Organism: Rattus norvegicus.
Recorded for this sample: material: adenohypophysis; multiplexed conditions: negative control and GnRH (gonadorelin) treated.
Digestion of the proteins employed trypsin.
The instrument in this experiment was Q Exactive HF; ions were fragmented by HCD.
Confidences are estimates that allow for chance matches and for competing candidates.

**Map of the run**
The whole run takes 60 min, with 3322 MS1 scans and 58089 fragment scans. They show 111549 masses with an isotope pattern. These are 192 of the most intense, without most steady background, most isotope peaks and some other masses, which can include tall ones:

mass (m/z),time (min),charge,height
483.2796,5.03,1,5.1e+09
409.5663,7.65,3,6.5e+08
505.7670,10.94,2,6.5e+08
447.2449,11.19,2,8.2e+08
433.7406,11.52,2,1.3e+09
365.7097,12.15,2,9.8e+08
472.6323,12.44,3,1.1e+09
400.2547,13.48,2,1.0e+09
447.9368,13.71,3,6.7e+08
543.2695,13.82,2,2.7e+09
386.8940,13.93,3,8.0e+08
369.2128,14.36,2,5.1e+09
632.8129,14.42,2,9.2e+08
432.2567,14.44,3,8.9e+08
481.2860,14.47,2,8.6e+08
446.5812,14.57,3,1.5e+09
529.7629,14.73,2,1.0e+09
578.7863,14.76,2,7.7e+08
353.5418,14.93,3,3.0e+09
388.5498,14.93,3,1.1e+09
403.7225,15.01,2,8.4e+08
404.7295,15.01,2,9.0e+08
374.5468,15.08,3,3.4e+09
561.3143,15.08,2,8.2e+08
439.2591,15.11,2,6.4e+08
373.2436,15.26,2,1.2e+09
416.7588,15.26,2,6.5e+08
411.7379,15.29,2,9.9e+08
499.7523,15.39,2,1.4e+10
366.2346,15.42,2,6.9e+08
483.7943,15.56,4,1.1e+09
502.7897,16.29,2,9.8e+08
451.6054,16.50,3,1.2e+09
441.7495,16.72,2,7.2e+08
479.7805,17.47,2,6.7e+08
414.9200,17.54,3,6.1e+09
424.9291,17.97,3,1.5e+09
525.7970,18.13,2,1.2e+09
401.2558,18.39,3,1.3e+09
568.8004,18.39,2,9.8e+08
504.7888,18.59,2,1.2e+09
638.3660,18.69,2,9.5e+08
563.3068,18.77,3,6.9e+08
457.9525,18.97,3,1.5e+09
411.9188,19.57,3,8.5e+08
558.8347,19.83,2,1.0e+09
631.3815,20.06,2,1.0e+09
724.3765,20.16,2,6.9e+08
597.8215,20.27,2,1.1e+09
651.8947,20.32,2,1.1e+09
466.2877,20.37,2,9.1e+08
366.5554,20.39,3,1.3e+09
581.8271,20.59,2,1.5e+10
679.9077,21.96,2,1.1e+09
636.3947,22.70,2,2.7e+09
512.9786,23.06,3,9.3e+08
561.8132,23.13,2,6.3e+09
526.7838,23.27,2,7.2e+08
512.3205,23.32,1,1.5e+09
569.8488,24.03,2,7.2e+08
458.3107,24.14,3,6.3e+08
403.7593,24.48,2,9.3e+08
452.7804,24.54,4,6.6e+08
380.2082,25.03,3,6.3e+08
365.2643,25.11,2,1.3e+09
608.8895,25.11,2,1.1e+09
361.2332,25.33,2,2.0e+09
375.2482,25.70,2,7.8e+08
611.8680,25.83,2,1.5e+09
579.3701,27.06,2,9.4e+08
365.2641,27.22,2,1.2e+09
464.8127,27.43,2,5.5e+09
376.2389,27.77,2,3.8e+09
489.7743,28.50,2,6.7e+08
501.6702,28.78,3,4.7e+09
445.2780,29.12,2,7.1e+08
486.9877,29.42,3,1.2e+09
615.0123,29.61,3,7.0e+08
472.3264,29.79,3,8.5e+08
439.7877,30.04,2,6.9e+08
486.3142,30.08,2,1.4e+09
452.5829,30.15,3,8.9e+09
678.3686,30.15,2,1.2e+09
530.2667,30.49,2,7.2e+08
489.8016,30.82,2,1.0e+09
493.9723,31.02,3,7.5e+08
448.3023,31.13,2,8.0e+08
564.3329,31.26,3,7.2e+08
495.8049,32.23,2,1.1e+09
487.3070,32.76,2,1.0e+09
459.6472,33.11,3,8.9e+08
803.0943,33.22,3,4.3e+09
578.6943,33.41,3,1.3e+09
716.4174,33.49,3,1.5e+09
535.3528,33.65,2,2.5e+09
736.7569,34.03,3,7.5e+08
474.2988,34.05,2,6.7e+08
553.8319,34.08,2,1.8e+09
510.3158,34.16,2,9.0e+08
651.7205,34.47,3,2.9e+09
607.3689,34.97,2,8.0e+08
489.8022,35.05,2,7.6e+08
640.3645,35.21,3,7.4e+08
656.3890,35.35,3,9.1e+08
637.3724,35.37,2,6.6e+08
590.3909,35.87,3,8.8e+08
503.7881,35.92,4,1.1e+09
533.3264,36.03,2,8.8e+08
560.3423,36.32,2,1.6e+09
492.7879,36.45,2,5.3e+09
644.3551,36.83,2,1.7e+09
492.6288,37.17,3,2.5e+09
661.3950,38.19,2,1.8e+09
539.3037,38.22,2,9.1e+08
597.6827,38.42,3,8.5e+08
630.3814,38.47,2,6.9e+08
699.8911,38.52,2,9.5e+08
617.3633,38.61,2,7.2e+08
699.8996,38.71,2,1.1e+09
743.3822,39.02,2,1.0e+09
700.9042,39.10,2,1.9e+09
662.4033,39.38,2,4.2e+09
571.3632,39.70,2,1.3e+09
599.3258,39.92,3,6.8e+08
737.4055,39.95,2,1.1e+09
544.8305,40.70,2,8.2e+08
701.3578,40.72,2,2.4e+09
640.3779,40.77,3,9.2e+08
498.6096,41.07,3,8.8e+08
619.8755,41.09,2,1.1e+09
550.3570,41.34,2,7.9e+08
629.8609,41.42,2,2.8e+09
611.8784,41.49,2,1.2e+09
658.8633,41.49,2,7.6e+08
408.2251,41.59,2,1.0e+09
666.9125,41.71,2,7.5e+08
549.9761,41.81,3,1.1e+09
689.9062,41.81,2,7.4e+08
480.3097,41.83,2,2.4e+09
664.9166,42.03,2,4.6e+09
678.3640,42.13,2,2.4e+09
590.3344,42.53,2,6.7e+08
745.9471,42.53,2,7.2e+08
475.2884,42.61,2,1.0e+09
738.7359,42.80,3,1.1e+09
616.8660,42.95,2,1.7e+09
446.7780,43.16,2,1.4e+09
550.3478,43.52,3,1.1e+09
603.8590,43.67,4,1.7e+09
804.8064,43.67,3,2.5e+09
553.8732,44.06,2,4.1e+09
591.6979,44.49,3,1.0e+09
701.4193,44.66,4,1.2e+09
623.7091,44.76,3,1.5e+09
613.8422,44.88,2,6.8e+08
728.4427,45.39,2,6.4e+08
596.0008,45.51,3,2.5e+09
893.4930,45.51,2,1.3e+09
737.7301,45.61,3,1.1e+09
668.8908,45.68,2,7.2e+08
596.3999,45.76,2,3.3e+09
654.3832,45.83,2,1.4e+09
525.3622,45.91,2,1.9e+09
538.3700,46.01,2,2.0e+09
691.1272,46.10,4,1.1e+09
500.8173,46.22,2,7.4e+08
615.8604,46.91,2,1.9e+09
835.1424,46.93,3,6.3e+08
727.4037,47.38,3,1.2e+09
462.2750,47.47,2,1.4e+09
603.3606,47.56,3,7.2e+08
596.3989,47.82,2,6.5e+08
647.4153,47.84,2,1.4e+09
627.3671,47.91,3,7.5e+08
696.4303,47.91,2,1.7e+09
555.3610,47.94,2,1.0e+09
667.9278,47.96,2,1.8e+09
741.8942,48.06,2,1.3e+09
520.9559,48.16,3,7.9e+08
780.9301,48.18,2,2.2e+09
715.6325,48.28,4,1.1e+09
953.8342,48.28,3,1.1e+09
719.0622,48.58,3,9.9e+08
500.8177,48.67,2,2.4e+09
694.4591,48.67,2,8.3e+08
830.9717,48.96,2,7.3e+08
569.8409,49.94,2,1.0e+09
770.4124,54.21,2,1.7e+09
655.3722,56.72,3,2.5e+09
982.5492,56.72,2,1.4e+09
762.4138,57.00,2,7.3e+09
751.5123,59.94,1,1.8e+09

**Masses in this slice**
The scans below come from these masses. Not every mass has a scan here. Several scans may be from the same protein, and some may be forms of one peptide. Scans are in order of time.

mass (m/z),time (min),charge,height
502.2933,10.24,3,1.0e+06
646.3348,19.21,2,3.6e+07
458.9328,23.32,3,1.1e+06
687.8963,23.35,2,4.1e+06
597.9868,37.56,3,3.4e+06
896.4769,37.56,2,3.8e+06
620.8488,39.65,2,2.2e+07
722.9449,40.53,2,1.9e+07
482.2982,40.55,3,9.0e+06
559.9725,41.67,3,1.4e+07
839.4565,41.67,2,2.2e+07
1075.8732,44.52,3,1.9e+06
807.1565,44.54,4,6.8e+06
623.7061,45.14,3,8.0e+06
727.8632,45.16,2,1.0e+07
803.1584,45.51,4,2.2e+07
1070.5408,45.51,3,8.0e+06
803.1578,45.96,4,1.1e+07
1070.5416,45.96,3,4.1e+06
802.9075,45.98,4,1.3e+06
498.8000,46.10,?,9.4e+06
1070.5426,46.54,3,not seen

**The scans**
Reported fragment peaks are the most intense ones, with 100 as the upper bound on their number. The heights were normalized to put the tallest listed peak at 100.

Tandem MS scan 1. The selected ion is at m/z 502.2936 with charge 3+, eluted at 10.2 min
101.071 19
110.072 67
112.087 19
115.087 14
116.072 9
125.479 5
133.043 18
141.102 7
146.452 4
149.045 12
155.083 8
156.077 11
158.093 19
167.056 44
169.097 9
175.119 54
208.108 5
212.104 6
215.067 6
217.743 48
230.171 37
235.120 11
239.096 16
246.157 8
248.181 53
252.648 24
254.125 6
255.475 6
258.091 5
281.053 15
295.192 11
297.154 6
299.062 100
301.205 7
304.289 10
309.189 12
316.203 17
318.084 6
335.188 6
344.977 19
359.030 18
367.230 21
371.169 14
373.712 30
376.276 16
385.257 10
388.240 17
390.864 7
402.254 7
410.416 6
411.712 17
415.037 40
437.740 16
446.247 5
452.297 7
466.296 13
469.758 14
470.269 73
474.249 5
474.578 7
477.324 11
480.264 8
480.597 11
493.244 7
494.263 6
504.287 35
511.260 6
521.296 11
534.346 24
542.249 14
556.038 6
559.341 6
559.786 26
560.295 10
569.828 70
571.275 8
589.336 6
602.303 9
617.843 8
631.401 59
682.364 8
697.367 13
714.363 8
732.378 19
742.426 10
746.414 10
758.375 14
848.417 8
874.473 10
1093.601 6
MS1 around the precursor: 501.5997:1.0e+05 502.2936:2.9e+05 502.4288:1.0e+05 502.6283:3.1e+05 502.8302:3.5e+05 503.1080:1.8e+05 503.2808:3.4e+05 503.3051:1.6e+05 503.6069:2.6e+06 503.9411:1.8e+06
Peak assignments:
  101.071 imm. Q
  110.072 imm. H
  230.171 tag ion
  252.648 b2++
  309.189 b3++
  316.203 y4++
  367.230 b1
  373.712 b4++
  376.276 y1
  437.740 b5++
  477.324 y2
  504.287 b2
  534.346 y3
  569.828 y8++
  631.401 y4
  742.426 y5-NH3
  746.414 b4
  874.473 b5
Ranked matches:
1. (tmt)-HHLEQPGTK(tmt)	0.99
From: Coiled-coil glutamate-rich protein 2 (Ccer2, M0R3Q4)

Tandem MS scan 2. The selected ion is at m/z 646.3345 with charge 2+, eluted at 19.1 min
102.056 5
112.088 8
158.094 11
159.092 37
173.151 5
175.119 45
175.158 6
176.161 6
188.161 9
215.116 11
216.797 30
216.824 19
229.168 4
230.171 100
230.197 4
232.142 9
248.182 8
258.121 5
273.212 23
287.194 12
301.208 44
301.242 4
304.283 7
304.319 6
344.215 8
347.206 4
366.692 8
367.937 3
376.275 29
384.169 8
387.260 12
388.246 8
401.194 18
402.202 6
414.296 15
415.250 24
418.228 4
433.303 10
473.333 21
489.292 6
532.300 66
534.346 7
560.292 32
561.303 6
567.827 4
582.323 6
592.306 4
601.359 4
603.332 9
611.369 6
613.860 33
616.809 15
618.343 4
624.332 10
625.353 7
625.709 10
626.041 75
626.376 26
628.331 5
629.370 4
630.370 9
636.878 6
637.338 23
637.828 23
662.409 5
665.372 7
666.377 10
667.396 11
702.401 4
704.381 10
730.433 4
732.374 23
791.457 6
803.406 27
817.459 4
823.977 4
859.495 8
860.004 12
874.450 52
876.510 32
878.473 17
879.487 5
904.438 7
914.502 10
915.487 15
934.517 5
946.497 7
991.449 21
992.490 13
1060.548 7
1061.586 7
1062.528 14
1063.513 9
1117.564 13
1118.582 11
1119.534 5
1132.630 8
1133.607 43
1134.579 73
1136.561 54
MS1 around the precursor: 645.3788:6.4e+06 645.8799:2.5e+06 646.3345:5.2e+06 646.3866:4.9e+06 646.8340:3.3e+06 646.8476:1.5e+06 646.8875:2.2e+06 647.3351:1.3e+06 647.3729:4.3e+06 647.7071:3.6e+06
Peak assignments:
  102.056 imm. E
  112.088 imm. R-NH3
  158.094 y1-NH3
  159.092 imm. W
  175.119 y1
  215.116 y2-NH3
  230.171 tag ion
  232.142 y2
  273.212 a1
  301.208 b1
  388.246 b2
  401.194 y3-NH3
  418.228 y3
  489.292 b3
  560.292 y5
  603.332 b4
  637.338 p-H2O++
  637.828 p-NH3++
  704.381 a5
  732.374 b5
  803.406 b6
  874.450 b7
  904.438 y8
  991.449 y9
  1117.564 b9
Ranked matches:
1. (tmt)-ASTNEAAWGR	0.99
From: Proton myo-inositol cotransporter (Slc2a13, Q921A2)

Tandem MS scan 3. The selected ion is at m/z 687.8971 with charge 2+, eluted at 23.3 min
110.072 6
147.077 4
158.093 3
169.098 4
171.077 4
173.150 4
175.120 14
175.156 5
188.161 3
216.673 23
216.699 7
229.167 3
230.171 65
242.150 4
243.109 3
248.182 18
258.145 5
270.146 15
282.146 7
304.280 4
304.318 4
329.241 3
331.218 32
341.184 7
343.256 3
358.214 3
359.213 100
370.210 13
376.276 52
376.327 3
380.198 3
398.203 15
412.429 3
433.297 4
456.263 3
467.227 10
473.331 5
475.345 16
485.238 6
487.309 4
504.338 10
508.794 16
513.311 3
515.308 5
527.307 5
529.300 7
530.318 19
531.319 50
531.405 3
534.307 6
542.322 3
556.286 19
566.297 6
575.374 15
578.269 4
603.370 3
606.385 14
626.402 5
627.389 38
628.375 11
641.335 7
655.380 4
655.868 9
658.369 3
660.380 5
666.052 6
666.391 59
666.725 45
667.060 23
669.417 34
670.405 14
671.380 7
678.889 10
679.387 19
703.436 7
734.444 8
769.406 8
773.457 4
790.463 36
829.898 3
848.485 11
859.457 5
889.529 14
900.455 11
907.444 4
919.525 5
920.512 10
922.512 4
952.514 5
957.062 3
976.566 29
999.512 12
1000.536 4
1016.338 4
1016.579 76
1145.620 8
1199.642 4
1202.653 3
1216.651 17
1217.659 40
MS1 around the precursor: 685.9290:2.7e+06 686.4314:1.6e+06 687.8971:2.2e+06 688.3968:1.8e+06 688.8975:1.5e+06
Peak assignments:
  230.171 tag ion
  331.218 a1
  359.213 b1
  376.276 y1
  456.263 b2
  475.345 y2
  508.794 y7++
  527.307 b3
  606.385 y3
  678.889 p-H2O++
  679.387 p-NH3++
  734.444 y4
  769.406 b5
  848.485 y5
  900.455 b6
  919.525 y6
  999.512 b7
  1016.579 y7
Ranked matches:
1. (tmt)-EPANQMVK(tmt)	0.99
From: Tubulin alpha-4A chain (Tuba4a, Q5XIF6) (or a close relative)

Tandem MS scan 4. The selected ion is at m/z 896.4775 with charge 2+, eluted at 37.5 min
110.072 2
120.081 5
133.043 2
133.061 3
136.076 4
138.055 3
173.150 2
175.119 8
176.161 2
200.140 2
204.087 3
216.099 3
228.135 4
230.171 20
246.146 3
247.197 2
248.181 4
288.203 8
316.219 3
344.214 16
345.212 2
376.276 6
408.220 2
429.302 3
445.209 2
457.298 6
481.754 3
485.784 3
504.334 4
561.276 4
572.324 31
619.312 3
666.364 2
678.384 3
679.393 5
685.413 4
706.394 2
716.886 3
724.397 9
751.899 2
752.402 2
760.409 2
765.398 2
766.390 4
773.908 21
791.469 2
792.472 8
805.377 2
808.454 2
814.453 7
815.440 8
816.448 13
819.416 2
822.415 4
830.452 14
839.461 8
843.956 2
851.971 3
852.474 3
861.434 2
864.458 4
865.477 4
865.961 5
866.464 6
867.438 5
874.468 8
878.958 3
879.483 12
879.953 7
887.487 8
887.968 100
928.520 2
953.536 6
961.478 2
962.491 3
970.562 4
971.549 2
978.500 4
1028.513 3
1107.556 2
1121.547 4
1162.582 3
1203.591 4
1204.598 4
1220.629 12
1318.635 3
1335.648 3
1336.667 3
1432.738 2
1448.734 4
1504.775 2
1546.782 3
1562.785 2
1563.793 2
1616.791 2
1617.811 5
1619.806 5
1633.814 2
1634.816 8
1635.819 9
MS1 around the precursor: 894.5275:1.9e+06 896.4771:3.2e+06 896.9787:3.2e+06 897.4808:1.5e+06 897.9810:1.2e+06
Peak assignments:
  133.061 y1
  136.076 imm. Y
  216.099 int TN
  228.135 y2-H2O
  230.171 tag ion
  246.146 y2
  316.219 a1
  344.214 b1
  429.302 a2
  457.298 b2
  485.784 b6++
  572.324 b3
  666.364 b9++
  685.413 b4
  716.886 b10++
  765.398 b11-NH3++
  773.908 b11++
  805.377 y7-NH3
  814.453 b5
  830.452 b12++
  887.968 p-NH3++
  953.536 b6-NH3
  961.478 y8-NH3
  970.562 b6
  978.500 y8
  1107.556 y9
  1203.591 y10-NH3
  1204.598 y10-NH3 isotope
  1220.629 y10
  1318.635 y11-NH3
  1335.648 y11
  1448.734 y12
Ranked matches:
1. (tmt)-NLDIERPTYTNLN	0.99
From: Tubulin alpha-4A chain (Tuba4a, Q5XIF6) (or a close relative)

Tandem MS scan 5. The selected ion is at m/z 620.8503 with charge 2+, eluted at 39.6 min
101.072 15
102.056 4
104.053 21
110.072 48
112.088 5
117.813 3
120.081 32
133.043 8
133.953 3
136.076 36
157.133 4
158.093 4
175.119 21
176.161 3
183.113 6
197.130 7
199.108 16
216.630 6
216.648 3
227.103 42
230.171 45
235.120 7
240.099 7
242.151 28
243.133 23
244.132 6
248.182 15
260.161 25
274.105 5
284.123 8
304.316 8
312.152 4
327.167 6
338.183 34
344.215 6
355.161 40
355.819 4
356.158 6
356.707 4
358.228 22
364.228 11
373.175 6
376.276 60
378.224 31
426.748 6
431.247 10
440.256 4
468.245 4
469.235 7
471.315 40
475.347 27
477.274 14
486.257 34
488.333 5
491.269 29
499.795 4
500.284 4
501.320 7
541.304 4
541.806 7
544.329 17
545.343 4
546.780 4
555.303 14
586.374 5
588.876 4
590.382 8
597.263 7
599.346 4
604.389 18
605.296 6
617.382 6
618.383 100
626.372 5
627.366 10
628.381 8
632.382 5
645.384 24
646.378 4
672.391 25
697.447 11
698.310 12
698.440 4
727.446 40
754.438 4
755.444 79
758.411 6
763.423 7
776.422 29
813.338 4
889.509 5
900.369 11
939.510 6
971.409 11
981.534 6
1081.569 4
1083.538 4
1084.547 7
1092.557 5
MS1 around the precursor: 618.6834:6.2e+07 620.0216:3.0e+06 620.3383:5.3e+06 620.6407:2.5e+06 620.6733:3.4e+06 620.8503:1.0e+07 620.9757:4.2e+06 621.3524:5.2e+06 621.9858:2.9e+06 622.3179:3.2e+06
Peak assignments:
  101.072 imm. Q
  102.056 imm. E
  110.072 imm. H
  120.081 imm. F
  230.171 tag ion
  242.151 y2-H2O
  243.133 y2-NH3
  260.161 y2
  355.161 int PEQ
  358.228 b1
  378.224 b4++
  426.748 b5++
  468.245 y4-H2O
  469.235 y4-NH3
  471.315 b2
  486.257 y4
  491.269 b6++
  546.780 b7-NH3++
  555.303 b7++
  590.382 a3
  605.296 y5-H2O
  618.383 b3
  727.446 a4
  755.444 b4
  981.534 b6
  1092.557 b7-NH3
Ranked matches:
1. (tmt)-QLFHPEQL	0.98
From: Tubulin alpha-4A chain (Tuba4a, Q5XIF6) (or a close relative)

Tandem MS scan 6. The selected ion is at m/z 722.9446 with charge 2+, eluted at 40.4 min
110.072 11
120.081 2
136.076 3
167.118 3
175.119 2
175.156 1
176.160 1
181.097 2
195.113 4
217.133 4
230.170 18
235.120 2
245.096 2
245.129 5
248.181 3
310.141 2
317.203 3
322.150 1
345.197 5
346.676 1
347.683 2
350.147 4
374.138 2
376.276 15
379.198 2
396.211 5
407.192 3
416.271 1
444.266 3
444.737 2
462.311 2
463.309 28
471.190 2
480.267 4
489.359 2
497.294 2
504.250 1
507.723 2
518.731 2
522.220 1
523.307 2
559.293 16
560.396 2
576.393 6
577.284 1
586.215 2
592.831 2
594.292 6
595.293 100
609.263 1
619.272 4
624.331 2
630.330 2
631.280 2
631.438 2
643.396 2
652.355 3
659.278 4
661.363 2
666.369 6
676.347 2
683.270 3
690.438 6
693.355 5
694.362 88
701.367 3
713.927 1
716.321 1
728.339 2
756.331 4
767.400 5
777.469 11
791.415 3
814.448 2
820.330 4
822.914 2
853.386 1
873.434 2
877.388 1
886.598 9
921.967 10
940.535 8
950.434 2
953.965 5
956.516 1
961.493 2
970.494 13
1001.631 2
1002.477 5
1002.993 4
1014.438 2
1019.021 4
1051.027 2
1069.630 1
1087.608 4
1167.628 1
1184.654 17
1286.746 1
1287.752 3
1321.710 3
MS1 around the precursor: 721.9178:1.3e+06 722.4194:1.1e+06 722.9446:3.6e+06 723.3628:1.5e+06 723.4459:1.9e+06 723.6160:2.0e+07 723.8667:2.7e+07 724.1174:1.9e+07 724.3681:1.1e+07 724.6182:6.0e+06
Peak assignments:
  230.170 tag ion
  317.203 a1
  345.197 b1
  376.276 y1
  416.271 a2
  444.266 b2
  489.359 y2
  559.293 b3
  560.396 y3
  630.330 b4
  631.438 y4
  701.367 b5
  713.927 p-H2O++
  814.448 b6
  886.598 y7
  956.516 b8
  1001.631 y8
Ranked matches:
1. (tmt)-DVN(deam)AAIAAIK(tmt)	0.90
From: Tubulin alpha-4A chain (Tuba4a, Q5XIF6)

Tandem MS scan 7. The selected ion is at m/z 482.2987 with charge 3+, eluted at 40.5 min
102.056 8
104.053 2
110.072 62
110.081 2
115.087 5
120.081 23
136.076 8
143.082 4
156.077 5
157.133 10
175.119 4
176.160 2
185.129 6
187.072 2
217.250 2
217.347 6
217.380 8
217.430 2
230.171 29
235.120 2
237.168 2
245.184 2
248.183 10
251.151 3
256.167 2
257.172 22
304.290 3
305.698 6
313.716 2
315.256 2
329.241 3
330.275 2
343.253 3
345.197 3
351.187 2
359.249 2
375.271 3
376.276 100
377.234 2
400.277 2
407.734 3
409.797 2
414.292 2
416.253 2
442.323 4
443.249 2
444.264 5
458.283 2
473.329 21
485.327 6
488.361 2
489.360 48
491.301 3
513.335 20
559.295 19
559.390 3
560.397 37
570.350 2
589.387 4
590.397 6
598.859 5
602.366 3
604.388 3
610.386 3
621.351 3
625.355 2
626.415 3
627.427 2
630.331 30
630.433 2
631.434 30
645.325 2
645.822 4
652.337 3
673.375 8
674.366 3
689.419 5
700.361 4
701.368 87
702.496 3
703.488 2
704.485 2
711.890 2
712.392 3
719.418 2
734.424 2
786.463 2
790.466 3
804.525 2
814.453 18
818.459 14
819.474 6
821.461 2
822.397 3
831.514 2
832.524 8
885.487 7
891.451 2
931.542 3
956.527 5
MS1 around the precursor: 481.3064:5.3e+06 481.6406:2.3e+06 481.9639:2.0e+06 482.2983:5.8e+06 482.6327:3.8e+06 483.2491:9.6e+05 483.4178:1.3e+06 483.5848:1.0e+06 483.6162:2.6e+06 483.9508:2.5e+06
Same neutral mass as scan 6, in a different charge state and at about the same time. The peaks in common include scan 6's b4, b5, b6, b8, y1, y2, y3 and y4.
Peak assignments:
  115.087 int AA-CO
  143.082 int AA
  157.133 int AI-CO
  185.129 int AI
  187.072 int N(deam)A
  230.171 tag ion
  245.184 y2++
  256.167 int AAI
  345.197 b1
  359.249 y1-NH3
  376.276 y1
  444.264 b2
  489.360 y2
  559.295 b3
  560.397 y3
  630.331 b4
  631.434 y4
  673.375 a5
  701.368 b5
  814.453 b6
  885.487 b7
  956.527 b8
Ranked matches:
1. (tmt)-DVN(deam)AAIAAIK(tmt)	0.99
From: Tubulin alpha-4A chain (Tuba4a, Q5XIF6)

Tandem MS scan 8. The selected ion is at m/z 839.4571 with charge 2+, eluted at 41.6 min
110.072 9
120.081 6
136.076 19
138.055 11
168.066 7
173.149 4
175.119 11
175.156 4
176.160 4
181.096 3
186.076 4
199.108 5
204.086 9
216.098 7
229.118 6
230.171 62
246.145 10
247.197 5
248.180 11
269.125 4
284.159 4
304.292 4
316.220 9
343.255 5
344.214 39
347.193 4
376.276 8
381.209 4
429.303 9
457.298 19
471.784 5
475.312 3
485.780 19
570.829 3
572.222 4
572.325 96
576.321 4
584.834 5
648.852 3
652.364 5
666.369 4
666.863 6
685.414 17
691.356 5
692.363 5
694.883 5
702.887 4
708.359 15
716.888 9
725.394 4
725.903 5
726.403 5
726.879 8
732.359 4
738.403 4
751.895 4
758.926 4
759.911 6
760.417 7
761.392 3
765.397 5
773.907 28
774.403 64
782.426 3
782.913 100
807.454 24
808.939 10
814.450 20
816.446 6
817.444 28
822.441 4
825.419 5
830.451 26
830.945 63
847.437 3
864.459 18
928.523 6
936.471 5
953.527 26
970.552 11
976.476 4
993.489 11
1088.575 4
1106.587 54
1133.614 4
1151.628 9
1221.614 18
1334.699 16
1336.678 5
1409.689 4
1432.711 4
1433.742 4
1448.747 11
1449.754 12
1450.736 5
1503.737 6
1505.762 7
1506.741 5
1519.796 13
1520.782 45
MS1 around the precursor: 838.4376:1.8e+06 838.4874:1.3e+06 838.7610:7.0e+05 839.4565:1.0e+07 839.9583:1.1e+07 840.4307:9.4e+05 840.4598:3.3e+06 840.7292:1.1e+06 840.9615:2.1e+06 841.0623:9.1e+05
Relative to scan 4, the neutral mass is about 114.04 Da lighter. The peaks in common include that scan's b3, b4, b5, b6, b6++, b9++, b10++ and b11++. Moved by the same mass: that scan's y8 to 864.459 (y7 here), y10 to 1106.587 (y9 here), y11 to 1221.614 (y10 here), y12 to 1334.699 (y11 here).
Peak assignments:
  136.076 imm. Y
  181.096 int PT-H2O
  199.108 int PT
  216.098 int TN
  229.118 y2-NH3
  230.171 tag ion
  246.145 y2
  316.220 a1
  344.214 b1
  347.193 y3
  429.303 a2
  457.298 b2
  485.780 b6++
  572.325 b3
  576.321 b8-NH3++
  584.834 b8++
  666.369 b9++
  685.414 b4
  708.359 y6
  716.888 b10++
  765.397 b11-NH3++
  773.907 b11++
  814.450 b5
  830.451 p-H2O++
  830.945 p-NH3++
  847.437 y7-NH3
  864.459 y7
  953.527 b6-NH3
  970.552 b6
  976.476 y8-NH3
  1088.575 y9-H2O
  1106.587 y9
  1151.628 b8-NH3
  1221.614 y10
  1334.699 y11
Ranked matches:
1. (tmt)-NLDIERPTYTNL	0.99
From: Tubulin alpha-4A chain (Tuba4a, Q5XIF6) (or a close relative)

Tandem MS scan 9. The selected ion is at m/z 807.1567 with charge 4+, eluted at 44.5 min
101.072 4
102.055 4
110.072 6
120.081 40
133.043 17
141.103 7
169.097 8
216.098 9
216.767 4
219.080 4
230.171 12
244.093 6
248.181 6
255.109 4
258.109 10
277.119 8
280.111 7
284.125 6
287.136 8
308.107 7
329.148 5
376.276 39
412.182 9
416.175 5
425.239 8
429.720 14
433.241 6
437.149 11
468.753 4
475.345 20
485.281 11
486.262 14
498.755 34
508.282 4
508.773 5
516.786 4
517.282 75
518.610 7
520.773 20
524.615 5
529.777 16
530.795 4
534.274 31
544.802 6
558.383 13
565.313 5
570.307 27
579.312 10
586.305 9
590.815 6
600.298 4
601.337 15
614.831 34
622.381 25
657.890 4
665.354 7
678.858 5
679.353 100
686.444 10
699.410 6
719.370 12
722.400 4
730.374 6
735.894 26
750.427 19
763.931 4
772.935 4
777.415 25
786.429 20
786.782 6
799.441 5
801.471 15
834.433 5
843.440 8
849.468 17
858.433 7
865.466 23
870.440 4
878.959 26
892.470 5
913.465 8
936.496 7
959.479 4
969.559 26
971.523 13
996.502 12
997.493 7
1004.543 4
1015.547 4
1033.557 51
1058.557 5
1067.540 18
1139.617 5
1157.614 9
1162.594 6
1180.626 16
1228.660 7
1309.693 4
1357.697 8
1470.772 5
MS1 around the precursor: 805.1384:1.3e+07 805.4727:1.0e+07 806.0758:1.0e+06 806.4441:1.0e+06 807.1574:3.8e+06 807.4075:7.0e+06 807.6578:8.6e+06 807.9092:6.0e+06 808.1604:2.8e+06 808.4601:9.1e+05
Peak assignments:
  101.072 imm. Q
  102.055 imm. E
  110.072 imm. H
  120.081 imm. F
  133.043 imm. C(cam)
  141.103 int PA-CO
  169.097 int PA
  216.098 int TN
  230.171 tag ion
  244.093 int N(deam)Q
  258.109 int EQ
  277.119 int FE
  280.111 int C(cam)F-CO
  284.125 int PAN(deam)
  287.136 int TNA
  308.107 int C(cam)F
  376.276 y1
  412.182 int PAN(deam)Q
  429.720 b5++
  433.241 y5++
  437.149 int C(cam)FE
  468.753 y6++
  475.345 y2
  485.281 y7-CH4SO++
  486.262 b6++
  508.773 y7-NH3++
  517.282 y7++
  520.773 b7-H2O++
  529.777 b7++
  558.383 y3-CH4SO
  570.307 b8-H2O++
  579.312 b8++
  614.831 b9++
  622.381 y3
  679.353 b10++
  686.444 y4-CH4SO
  730.374 b4
  735.894 b11++
  777.415 b12-H2O++
  801.471 y5-CH4SO
  834.433 b13-H2O++
  843.440 b13++
  858.433 b5
  865.466 y5
  870.440 b14-NH3++
  878.959 b14++
  936.496 y6
  969.559 y7-CH4SO
  971.523 b6
  1033.557 y7
  1058.557 b7
  1139.617 b8-H2O
  1157.614 b8
  1162.594 y8
  1228.660 b9
  1357.697 b10
  1470.772 b11
Ranked matches:
1. (tmt)-AYHEQLSVAEITNAC(cam)FEPAN(deam)QM(ox)VK(tmt)	0.95
From: Tubulin alpha-4A chain (Tuba4a, Q5XIF6) (or a close relative)

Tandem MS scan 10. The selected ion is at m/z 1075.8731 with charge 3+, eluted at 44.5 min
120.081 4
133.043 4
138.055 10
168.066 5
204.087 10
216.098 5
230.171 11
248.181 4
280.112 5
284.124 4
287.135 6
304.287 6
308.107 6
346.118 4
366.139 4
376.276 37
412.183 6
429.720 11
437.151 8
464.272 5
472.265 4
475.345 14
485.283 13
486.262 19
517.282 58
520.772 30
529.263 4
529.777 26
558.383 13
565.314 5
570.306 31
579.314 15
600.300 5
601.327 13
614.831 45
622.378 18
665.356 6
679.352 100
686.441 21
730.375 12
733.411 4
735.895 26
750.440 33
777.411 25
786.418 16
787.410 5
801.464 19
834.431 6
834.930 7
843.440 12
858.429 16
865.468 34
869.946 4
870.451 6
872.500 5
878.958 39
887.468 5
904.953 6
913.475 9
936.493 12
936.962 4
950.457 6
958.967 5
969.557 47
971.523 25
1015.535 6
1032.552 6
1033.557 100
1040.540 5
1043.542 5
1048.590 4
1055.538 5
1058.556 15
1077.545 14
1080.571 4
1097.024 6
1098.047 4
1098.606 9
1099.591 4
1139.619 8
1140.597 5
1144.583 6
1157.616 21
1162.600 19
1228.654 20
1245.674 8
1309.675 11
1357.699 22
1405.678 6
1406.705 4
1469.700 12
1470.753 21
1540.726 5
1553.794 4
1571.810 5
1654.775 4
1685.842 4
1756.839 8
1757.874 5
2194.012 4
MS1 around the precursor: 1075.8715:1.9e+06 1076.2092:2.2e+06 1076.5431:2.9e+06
The same neutral mass as scan 9, in a different charge state and at about the same time. Recurring here: scan 9's b14++, y1, y2, y3, y5, y7, y7++ and y8.
Peak assignments:
  120.081 imm. F
  133.043 imm. C(cam)
  216.098 int TN
  230.171 tag ion
  280.112 int C(cam)F-CO
  284.124 int PAN(deam)
  287.135 int TNA
  308.107 int C(cam)F
  346.118 int NAC(cam)
  376.276 y1
  412.183 int PAN(deam)Q
  429.720 b5++
  437.151 int C(cam)FE
  464.272 b2
  475.345 y2
  485.283 y7-CH4SO++
  486.262 b6++
  517.282 y7++
  520.772 b7-H2O++
  529.777 b7++
  558.383 y3-CH4SO
  570.306 b8-H2O++
  579.314 b8++
  601.327 b3
  614.831 b9++
  622.378 y3
  679.352 b10++
  686.441 y4-CH4SO
  730.375 b4
  733.411 y4-NH3
  735.895 b11++
  750.440 y4
  777.411 b12-H2O++
  786.418 b12++
  801.464 y5-CH4SO
  834.431 b13-H2O++
  834.930 b13-NH3++
  843.440 b13++
  858.429 b5
  865.468 y5
  869.946 b14-H2O++
  870.451 b14-NH3++
  872.500 y6-CH4SO
  878.958 b14++
  950.457 b15-NH3++
  958.967 b15++
  969.557 y7-CH4SO
  971.523 b6
  1033.557 y7
  1040.540 b7-H2O
  1058.556 b7
  1097.024 b17++
  1098.606 y8-CH4SO
  1140.597 b8-NH3
  1144.583 y8-H2O
  1157.616 b8
  1162.600 y8
  1228.654 b9
  1245.674 y9-CH4SO
  1309.675 y9
  1357.699 b10
  1469.700 y10
  1540.726 y11
  1654.775 y12
Ranked matches:
1. (tmt)-AYHEQLSVAEITNAC(cam)FEPAN(deam)QM(ox)VK(tmt)	0.99
From: Tubulin alpha-4A chain (Tuba4a, Q5XIF6) (or a close relative)

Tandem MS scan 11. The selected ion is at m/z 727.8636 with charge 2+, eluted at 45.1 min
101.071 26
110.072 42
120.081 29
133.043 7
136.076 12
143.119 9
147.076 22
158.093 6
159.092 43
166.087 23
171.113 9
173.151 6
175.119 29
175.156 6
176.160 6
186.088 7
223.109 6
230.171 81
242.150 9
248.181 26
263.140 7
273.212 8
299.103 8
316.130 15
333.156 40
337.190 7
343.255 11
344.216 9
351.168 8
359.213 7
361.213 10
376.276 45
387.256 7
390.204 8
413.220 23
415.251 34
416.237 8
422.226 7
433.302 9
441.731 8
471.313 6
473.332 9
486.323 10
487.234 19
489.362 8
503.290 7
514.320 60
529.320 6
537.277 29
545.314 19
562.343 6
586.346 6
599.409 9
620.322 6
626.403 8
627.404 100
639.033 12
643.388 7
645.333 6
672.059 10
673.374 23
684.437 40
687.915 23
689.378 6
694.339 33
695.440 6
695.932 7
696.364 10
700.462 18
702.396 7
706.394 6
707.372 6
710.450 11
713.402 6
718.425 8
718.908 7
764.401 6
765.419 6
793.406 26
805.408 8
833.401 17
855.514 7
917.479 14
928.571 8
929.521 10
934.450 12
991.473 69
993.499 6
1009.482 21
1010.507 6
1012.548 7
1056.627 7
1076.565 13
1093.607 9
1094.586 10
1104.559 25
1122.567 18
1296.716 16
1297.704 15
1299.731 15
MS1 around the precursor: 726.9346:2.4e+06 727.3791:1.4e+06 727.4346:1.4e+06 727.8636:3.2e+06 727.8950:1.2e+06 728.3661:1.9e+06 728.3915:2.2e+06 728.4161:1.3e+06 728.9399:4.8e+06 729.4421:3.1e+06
Peak assignments:
  101.071 imm. Q
  120.081 imm. F
  133.043 imm. C(cam)
  166.087 y1
  223.109 y2
  230.171 tag ion
  333.156 y3-H2O
  343.255 b1
  351.168 y3
  545.314 b3
  673.374 b4
  805.408 a5
  833.401 b5
  934.450 b6
  991.473 b7
  1076.565 a8
  1104.559 b8
Ranked matches:
1. (tmt)-LSDQC(cam)TGLQGF	0.99
From: Tubulin alpha-4A chain (Tuba4a, Q5XIF6)

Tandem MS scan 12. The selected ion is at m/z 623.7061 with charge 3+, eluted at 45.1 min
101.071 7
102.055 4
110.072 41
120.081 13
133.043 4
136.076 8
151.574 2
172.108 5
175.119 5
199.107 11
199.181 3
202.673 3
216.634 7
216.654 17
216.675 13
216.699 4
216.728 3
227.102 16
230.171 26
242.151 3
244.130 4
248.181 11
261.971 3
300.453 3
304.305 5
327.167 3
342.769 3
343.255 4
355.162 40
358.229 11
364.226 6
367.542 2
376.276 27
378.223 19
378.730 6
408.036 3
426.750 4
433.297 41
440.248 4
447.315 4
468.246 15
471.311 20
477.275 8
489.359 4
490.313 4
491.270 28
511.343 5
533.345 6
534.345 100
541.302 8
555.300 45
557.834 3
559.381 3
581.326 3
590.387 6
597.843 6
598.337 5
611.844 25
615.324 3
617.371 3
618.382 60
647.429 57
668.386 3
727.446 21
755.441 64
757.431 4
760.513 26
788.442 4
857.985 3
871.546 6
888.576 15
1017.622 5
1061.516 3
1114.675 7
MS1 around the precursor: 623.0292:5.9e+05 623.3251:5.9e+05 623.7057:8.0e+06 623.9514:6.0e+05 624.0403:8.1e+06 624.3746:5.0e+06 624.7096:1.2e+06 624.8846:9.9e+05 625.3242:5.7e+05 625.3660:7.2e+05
Relative to scan 5, the neutral mass is about 628.41 Da heavier. The peaks in common include scan 5's b1, b2, b3, b4, b4++, b5++, b6++ and b7++. Shifted by that mass: scan 5's y2 to 888.576 (y6 here), y4 to 1114.675 (y8 here).
Peak assignments:
  101.071 imm. Q
  102.055 imm. E
  110.072 imm. H
  120.081 imm. F
  199.107 int PE-CO
  227.102 int PE
  230.171 tag ion
  242.151 int QL
  355.162 int PEQ
  358.229 b1
  376.276 y1
  378.223 b4++
  426.750 b5++
  433.297 y2
  468.246 int PEQL
  471.311 b2
  491.270 b6++
  534.345 y3
  555.300 b7++
  557.834 y8++
  581.326 int PEQLI
  590.387 a3
  611.844 b8++
  618.382 b3
  647.429 y4
  668.386 b9++
  727.446 a4
  755.441 b4
  760.513 y5
  871.546 y6-NH3
  888.576 y6
  1017.622 y7
  1114.675 y8
Ranked matches:
1. (tmt)-QLFHPEQLITGK(tmt)	0.99
From: Tubulin alpha-4A chain (Tuba4a, Q5XIF6) (or a close relative)

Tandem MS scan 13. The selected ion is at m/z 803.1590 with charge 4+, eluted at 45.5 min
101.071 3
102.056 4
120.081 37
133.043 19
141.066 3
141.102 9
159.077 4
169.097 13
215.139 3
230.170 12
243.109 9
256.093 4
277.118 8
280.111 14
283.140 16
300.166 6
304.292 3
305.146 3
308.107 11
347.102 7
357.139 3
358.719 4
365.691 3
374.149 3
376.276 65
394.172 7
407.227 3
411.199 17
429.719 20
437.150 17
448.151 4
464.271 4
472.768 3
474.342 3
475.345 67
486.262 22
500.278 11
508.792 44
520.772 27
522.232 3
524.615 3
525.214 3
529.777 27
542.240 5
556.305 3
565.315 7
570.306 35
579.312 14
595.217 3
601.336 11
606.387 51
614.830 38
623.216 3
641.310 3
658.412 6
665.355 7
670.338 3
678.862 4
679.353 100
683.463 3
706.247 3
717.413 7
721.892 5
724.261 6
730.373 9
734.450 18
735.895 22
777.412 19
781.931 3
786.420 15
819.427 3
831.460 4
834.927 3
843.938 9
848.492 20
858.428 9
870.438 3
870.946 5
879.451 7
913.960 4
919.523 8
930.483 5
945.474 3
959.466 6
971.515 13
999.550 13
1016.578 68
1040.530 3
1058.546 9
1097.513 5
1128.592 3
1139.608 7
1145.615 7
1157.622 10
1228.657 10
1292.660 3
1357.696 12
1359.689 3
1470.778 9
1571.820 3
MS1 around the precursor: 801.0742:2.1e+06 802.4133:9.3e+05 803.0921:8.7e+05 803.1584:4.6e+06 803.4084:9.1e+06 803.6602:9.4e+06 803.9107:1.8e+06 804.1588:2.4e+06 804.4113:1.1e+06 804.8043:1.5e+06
Against scan 10, the neutral mass is about 15.99 Da lighter. Shared peaks include scan 10's b9, b9++, b10, b10++, b11++, b12++, y1 and y2. Shifted by that mass: scan 10's y3 to 606.387, y4 to 734.450.
Peak assignments:
  101.071 imm. Q
  102.056 imm. E
  120.081 imm. F
  133.043 imm. C(cam)
  141.102 int PA-CO
  169.097 int PA
  215.139 int IT
  230.170 tag ion
  243.109 int NQ
  277.118 int FE
  280.111 int C(cam)F-CO
  283.140 int PAN
  308.107 int C(cam)F
  347.102 int N(deam)AC(cam)
  365.691 b4++
  374.149 int NQM
  376.276 y1
  411.199 int PANQ
  429.719 b5++
  437.150 int C(cam)FE
  448.151 int TN(deam)AC(cam)
  464.271 b2
  475.345 y2
  486.262 b6++
  500.278 y7-NH3++
  508.792 y7++
  520.772 b7-H2O++
  529.777 b7++
  542.240 int PANQM
  570.306 b8-H2O++
  579.312 b8++
  601.336 b3
  606.387 y3
  614.830 b9++
  641.310 int PANQMV
  679.353 b10++
  717.413 y4-NH3
  730.373 b4
  734.450 y4
  735.895 b11++
  777.412 b12-H2O++
  786.420 b12++
  831.460 y5-NH3
  834.927 b13-H2O++
  843.938 b13++
  848.492 y5
  858.428 b5
  870.438 b14-H2O++
  870.946 b14-NH3++
  879.451 b14++
  919.523 y6
  959.466 b15++
  971.515 b6
  999.550 y7-NH3
  1016.578 y7
  1040.530 b7-H2O
  1058.546 b7
  1097.513 b17++
  1128.592 y8-NH3
  1139.608 b8-H2O
  1145.615 y8
  1157.622 b8
  1228.657 b9
  1357.696 b10
  1470.778 b11
  1571.820 b12
Ranked matches:
1. (tmt)-AYHEQLSVAEITN(deam)AC(cam)FEPANQMVK(tmt)	0.98
From: Tubulin alpha-4A chain (Tuba4a, Q5XIF6) (or a close relative)

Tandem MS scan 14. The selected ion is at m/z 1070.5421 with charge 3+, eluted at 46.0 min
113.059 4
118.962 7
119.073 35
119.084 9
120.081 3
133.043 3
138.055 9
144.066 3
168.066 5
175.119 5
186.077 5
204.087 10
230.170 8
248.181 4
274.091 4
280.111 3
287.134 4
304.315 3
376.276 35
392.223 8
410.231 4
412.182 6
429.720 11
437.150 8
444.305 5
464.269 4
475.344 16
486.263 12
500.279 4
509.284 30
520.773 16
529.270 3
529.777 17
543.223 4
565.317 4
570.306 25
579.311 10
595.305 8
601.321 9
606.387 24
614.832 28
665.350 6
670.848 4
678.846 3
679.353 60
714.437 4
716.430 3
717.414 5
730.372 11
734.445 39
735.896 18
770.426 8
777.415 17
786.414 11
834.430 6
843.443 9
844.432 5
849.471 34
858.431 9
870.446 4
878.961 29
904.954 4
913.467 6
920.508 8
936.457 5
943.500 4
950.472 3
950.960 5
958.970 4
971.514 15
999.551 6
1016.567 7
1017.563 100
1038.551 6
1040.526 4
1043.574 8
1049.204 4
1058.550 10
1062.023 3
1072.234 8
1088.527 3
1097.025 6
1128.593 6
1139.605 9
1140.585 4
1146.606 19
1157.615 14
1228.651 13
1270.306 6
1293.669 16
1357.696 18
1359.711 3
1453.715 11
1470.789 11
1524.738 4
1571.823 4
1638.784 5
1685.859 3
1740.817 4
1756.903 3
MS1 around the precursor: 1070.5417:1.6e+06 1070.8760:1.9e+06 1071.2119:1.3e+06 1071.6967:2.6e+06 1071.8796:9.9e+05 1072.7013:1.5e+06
Same neutral mass as scan 13, in a different charge state. A modification may sit on another residue here, which would move the fragments between the two sites. Shared peaks include that scan's b11, b11++, b12, b12++, y1, y2, y3 and y4.
Peak assignments:
  120.081 imm. F
  133.043 imm. C(cam)
  230.170 tag ion
  287.134 int TNA
  376.276 y1
  412.182 int PAN(deam)Q
  429.720 b5++
  437.150 int C(cam)FE
  464.269 b2
  475.344 y2
  486.263 b6++
  509.284 y7++
  520.773 b7-H2O++
  529.777 b7++
  543.223 int PAN(deam)QM
  570.306 b8-H2O++
  579.311 b8++
  601.321 b3
  606.387 y3
  614.832 b9++
  670.848 b10-NH3++
  679.353 b10++
  716.430 y4-H2O
  717.414 y4-NH3
  730.372 b4
  734.445 y4
  735.896 b11++
  777.415 b12-H2O++
  786.414 b12++
  834.430 b13-H2O++
  843.443 b13++
  849.471 y5
  858.431 b5
  870.446 b14-NH3++
  878.961 b14++
  920.508 y6
  950.472 b15-NH3++
  958.970 b15++
  971.514 b6
  1017.563 y7
  1040.526 b7-H2O
  1058.550 b7
  1088.527 b17-NH3++
  1097.025 b17++
  1128.593 y8-H2O
  1139.605 b8-H2O
  1140.585 b8-NH3
  1146.606 y8
  1157.615 b8
  1228.651 b9
  1293.669 y9
  1357.696 b10
  1453.715 y10
  1470.789 b11
  1524.738 y11
  1571.823 b12
  1638.784 y12
  1685.859 b13
  1756.903 b14
Ranked matches:
1. (tmt)-AYHEQLSVAEITNAC(cam)FEPAN(deam)QMVK(tmt)	0.99
From: Tubulin alpha-4A chain (Tuba4a, Q5XIF6) (or a close relative)

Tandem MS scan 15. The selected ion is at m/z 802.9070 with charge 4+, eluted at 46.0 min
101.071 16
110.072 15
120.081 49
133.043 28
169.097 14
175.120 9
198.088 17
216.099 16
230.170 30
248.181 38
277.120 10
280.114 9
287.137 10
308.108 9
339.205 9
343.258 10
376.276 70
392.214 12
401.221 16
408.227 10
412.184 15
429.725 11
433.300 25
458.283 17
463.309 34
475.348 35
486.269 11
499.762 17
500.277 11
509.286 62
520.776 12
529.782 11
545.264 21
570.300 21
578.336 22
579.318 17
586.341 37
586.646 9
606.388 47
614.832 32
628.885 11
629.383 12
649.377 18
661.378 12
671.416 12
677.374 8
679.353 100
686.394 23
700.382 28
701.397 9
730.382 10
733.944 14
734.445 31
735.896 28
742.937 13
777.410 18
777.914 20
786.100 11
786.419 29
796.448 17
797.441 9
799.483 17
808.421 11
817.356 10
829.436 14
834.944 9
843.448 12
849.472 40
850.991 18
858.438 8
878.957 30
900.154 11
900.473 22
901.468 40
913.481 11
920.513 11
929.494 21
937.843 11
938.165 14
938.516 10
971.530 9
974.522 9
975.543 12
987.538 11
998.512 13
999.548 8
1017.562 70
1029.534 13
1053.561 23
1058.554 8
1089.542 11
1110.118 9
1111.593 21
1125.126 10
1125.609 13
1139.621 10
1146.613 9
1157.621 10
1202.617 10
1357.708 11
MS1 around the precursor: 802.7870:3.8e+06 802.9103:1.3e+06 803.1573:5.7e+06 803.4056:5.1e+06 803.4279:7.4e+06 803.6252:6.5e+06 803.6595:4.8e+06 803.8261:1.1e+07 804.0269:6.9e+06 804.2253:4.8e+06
Relative to scan 14, the neutral mass is about 1.01 Da lighter. Shared peaks include scan 14's b11++, b12++, b13++, b14++, y1, y2, y3 and y4.
Peak assignments:
  101.071 imm. Q
  110.072 imm. H
  120.081 imm. F
  133.043 imm. C(cam)
  230.170 tag ion
  287.137 int TNA
  376.276 y1
  412.184 int EPAN
  429.725 b5++
  475.348 y2
  486.269 b6++
  500.277 y7-NH3++
  520.776 b7-H2O++
  529.782 b7++
  570.300 b8-H2O++
  579.318 b8++
  606.388 y3
  614.832 b9++
  679.353 b10++
  730.382 b4
  734.445 y4
  735.896 b11++
  777.410 b12-H2O++
  777.914 b12-NH3++
  786.419 b12++
  834.944 b13-NH3++
  843.448 b13++
  858.438 b5
  878.957 b14++
  971.530 b6
  999.548 y7-NH3
  1058.554 b7
  1139.621 b8-H2O
  1157.621 b8
  1357.708 b10
Ranked matches:
1. (tmt)-AYHEQLSVAEITNAC(cam)FEPANQMVK(tmt)	0.90
From: Tubulin alpha-4A chain (Tuba4a, Q5XIF6) (or a close relative)

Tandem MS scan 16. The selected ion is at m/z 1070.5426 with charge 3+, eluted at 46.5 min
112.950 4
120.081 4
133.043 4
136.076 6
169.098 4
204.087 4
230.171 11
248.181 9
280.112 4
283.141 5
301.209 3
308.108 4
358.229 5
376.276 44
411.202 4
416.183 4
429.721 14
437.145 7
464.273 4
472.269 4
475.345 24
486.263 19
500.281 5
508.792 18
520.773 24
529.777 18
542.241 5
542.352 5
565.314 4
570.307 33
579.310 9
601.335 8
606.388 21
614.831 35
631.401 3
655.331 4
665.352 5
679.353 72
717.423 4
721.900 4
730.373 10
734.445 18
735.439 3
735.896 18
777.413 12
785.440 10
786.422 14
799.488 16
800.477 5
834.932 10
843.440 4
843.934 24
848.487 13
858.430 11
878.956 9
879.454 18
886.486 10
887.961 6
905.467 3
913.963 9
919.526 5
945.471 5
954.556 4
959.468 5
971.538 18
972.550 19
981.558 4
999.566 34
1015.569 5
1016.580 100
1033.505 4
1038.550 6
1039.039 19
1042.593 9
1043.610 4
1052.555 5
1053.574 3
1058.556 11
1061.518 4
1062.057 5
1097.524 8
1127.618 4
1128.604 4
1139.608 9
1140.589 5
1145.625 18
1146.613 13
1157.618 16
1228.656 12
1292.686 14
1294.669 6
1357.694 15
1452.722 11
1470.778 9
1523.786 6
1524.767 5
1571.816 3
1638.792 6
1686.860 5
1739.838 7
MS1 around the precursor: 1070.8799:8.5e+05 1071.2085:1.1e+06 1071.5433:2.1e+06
Same neutral mass as scan 13, in a different charge state. Recurring here: that scan's y2, y3, y4, y5, y6, y7, y7++ and y8.
Peak assignments:
  120.081 imm. F
  133.043 imm. C(cam)
  136.076 imm. Y
  169.098 int PA
  230.171 tag ion
  280.112 int C(cam)F-CO
  283.141 int PAN
  301.209 b1
  308.108 int C(cam)F
  376.276 y1
  411.202 int PANQ
  429.721 b5++
  464.273 b2
  475.345 y2
  486.263 b6++
  500.281 y7-NH3++
  508.792 y7++
  520.773 b7-H2O++
  529.777 b7++
  542.241 int PANQM
  570.307 b8-H2O++
  579.310 b8++
  601.335 b3
  606.388 y3
  614.831 b9++
  679.353 b10++
  717.423 y4-NH3
  730.373 b4
  734.445 y4
  735.896 b11++
  777.413 b12-H2O++
  786.422 b12++
  834.932 b13-H2O++
  843.934 b13++
  848.487 y5
  858.430 b5
  879.454 b14++
  919.526 y6
  959.468 b15++
  1016.580 y7
  1058.556 b7
  1097.524 b17++
  1127.618 y8-H2O
  1128.604 y8-NH3
  1139.608 b8-H2O
  1140.589 b8-NH3
  1145.625 y8
  1157.618 b8
  1228.656 b9
  1292.686 y9
  1357.694 b10
  1452.722 y10
  1470.778 b11
  1571.816 b12
  1638.792 y12
  1686.860 b13
  1739.838 y13
Ranked matches:
1. (tmt)-AYHEQLSVAEITN(deam)AC(cam)FEPANQMVK(tmt)	0.99
From: Tubulin alpha-4A chain (Tuba4a, Q5XIF6) (or a close relative)

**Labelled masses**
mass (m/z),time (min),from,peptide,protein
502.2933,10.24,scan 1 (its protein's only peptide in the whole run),(tmt)-HHLEQPGTK(tmt),Ccer2 (rests on one peptide)
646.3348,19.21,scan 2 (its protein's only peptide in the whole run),(tmt)-ASTNEAAWGR,Slc2a13 (rests on one peptide)
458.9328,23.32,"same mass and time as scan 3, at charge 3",(tmt)-EPANQMVK(tmt),Tuba4a (or a close relative)
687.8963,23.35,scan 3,(tmt)-EPANQMVK(tmt),Tuba4a (or a close relative)
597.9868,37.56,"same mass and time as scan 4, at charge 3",(tmt)-NLDIERPTYTNLN,Tuba4a (or a close relative)
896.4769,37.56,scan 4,(tmt)-NLDIERPTYTNLN,Tuba4a (or a close relative)
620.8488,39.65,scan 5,(tmt)-QLFHPEQL,Tuba4a (or a close relative)
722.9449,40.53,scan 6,(tmt)-DVN(deam)AAIAAIK(tmt),Tuba4a
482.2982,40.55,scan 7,(tmt)-DVN(deam)AAIAAIK(tmt),Tuba4a
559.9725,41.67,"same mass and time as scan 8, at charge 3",(tmt)-NLDIERPTYTNL,Tuba4a (or a close relative)
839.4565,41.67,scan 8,(tmt)-NLDIERPTYTNL,Tuba4a (or a close relative)
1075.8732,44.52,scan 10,(tmt)-AYHEQLSVAEITNAC(cam)FEPAN(deam)QM(ox)VK(tmt),Tuba4a (or a close relative)
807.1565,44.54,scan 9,(tmt)-AYHEQLSVAEITNAC(cam)FEPAN(deam)QM(ox)VK(tmt),Tuba4a (or a close relative)
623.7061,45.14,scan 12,(tmt)-QLFHPEQLITGK(tmt),Tuba4a (or a close relative)
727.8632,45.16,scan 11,(tmt)-LSDQC(cam)TGLQGF,Tuba4a
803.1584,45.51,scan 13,(tmt)-AYHEQLSVAEITN(deam)AC(cam)FEPANQMVK(tmt),Tuba4a (or a close relative)
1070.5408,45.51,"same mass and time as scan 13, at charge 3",(tmt)-AYHEQLSVAEITN(deam)AC(cam)FEPANQMVK(tmt),Tuba4a (or a close relative)
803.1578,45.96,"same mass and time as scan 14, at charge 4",(tmt)-AYHEQLSVAEITNAC(cam)FEPAN(deam)QMVK(tmt),Tuba4a (or a close relative)
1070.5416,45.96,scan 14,(tmt)-AYHEQLSVAEITNAC(cam)FEPAN(deam)QMVK(tmt),Tuba4a (or a close relative)
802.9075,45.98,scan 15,(tmt)-AYHEQLSVAEITNAC(cam)FEPANQMVK(tmt),Tuba4a (or a close relative)
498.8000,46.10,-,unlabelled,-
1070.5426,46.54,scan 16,(tmt)-AYHEQLSVAEITN(deam)AC(cam)FEPANQMVK(tmt),Tuba4a (or a close relative)

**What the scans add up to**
- Scans 3, 4, 5, 6, 7, 8, 9, 10, 11, 12, 13, 14, 15 and 16: 8 peptides of Tubulin alpha-4A chain (Tuba4a, Q5XIF6). These scans cover residues 85-96, 125-135, 216-228, 281-304 and 327-336 of its 448 residues. 6 of the peptides could also come from a close relative.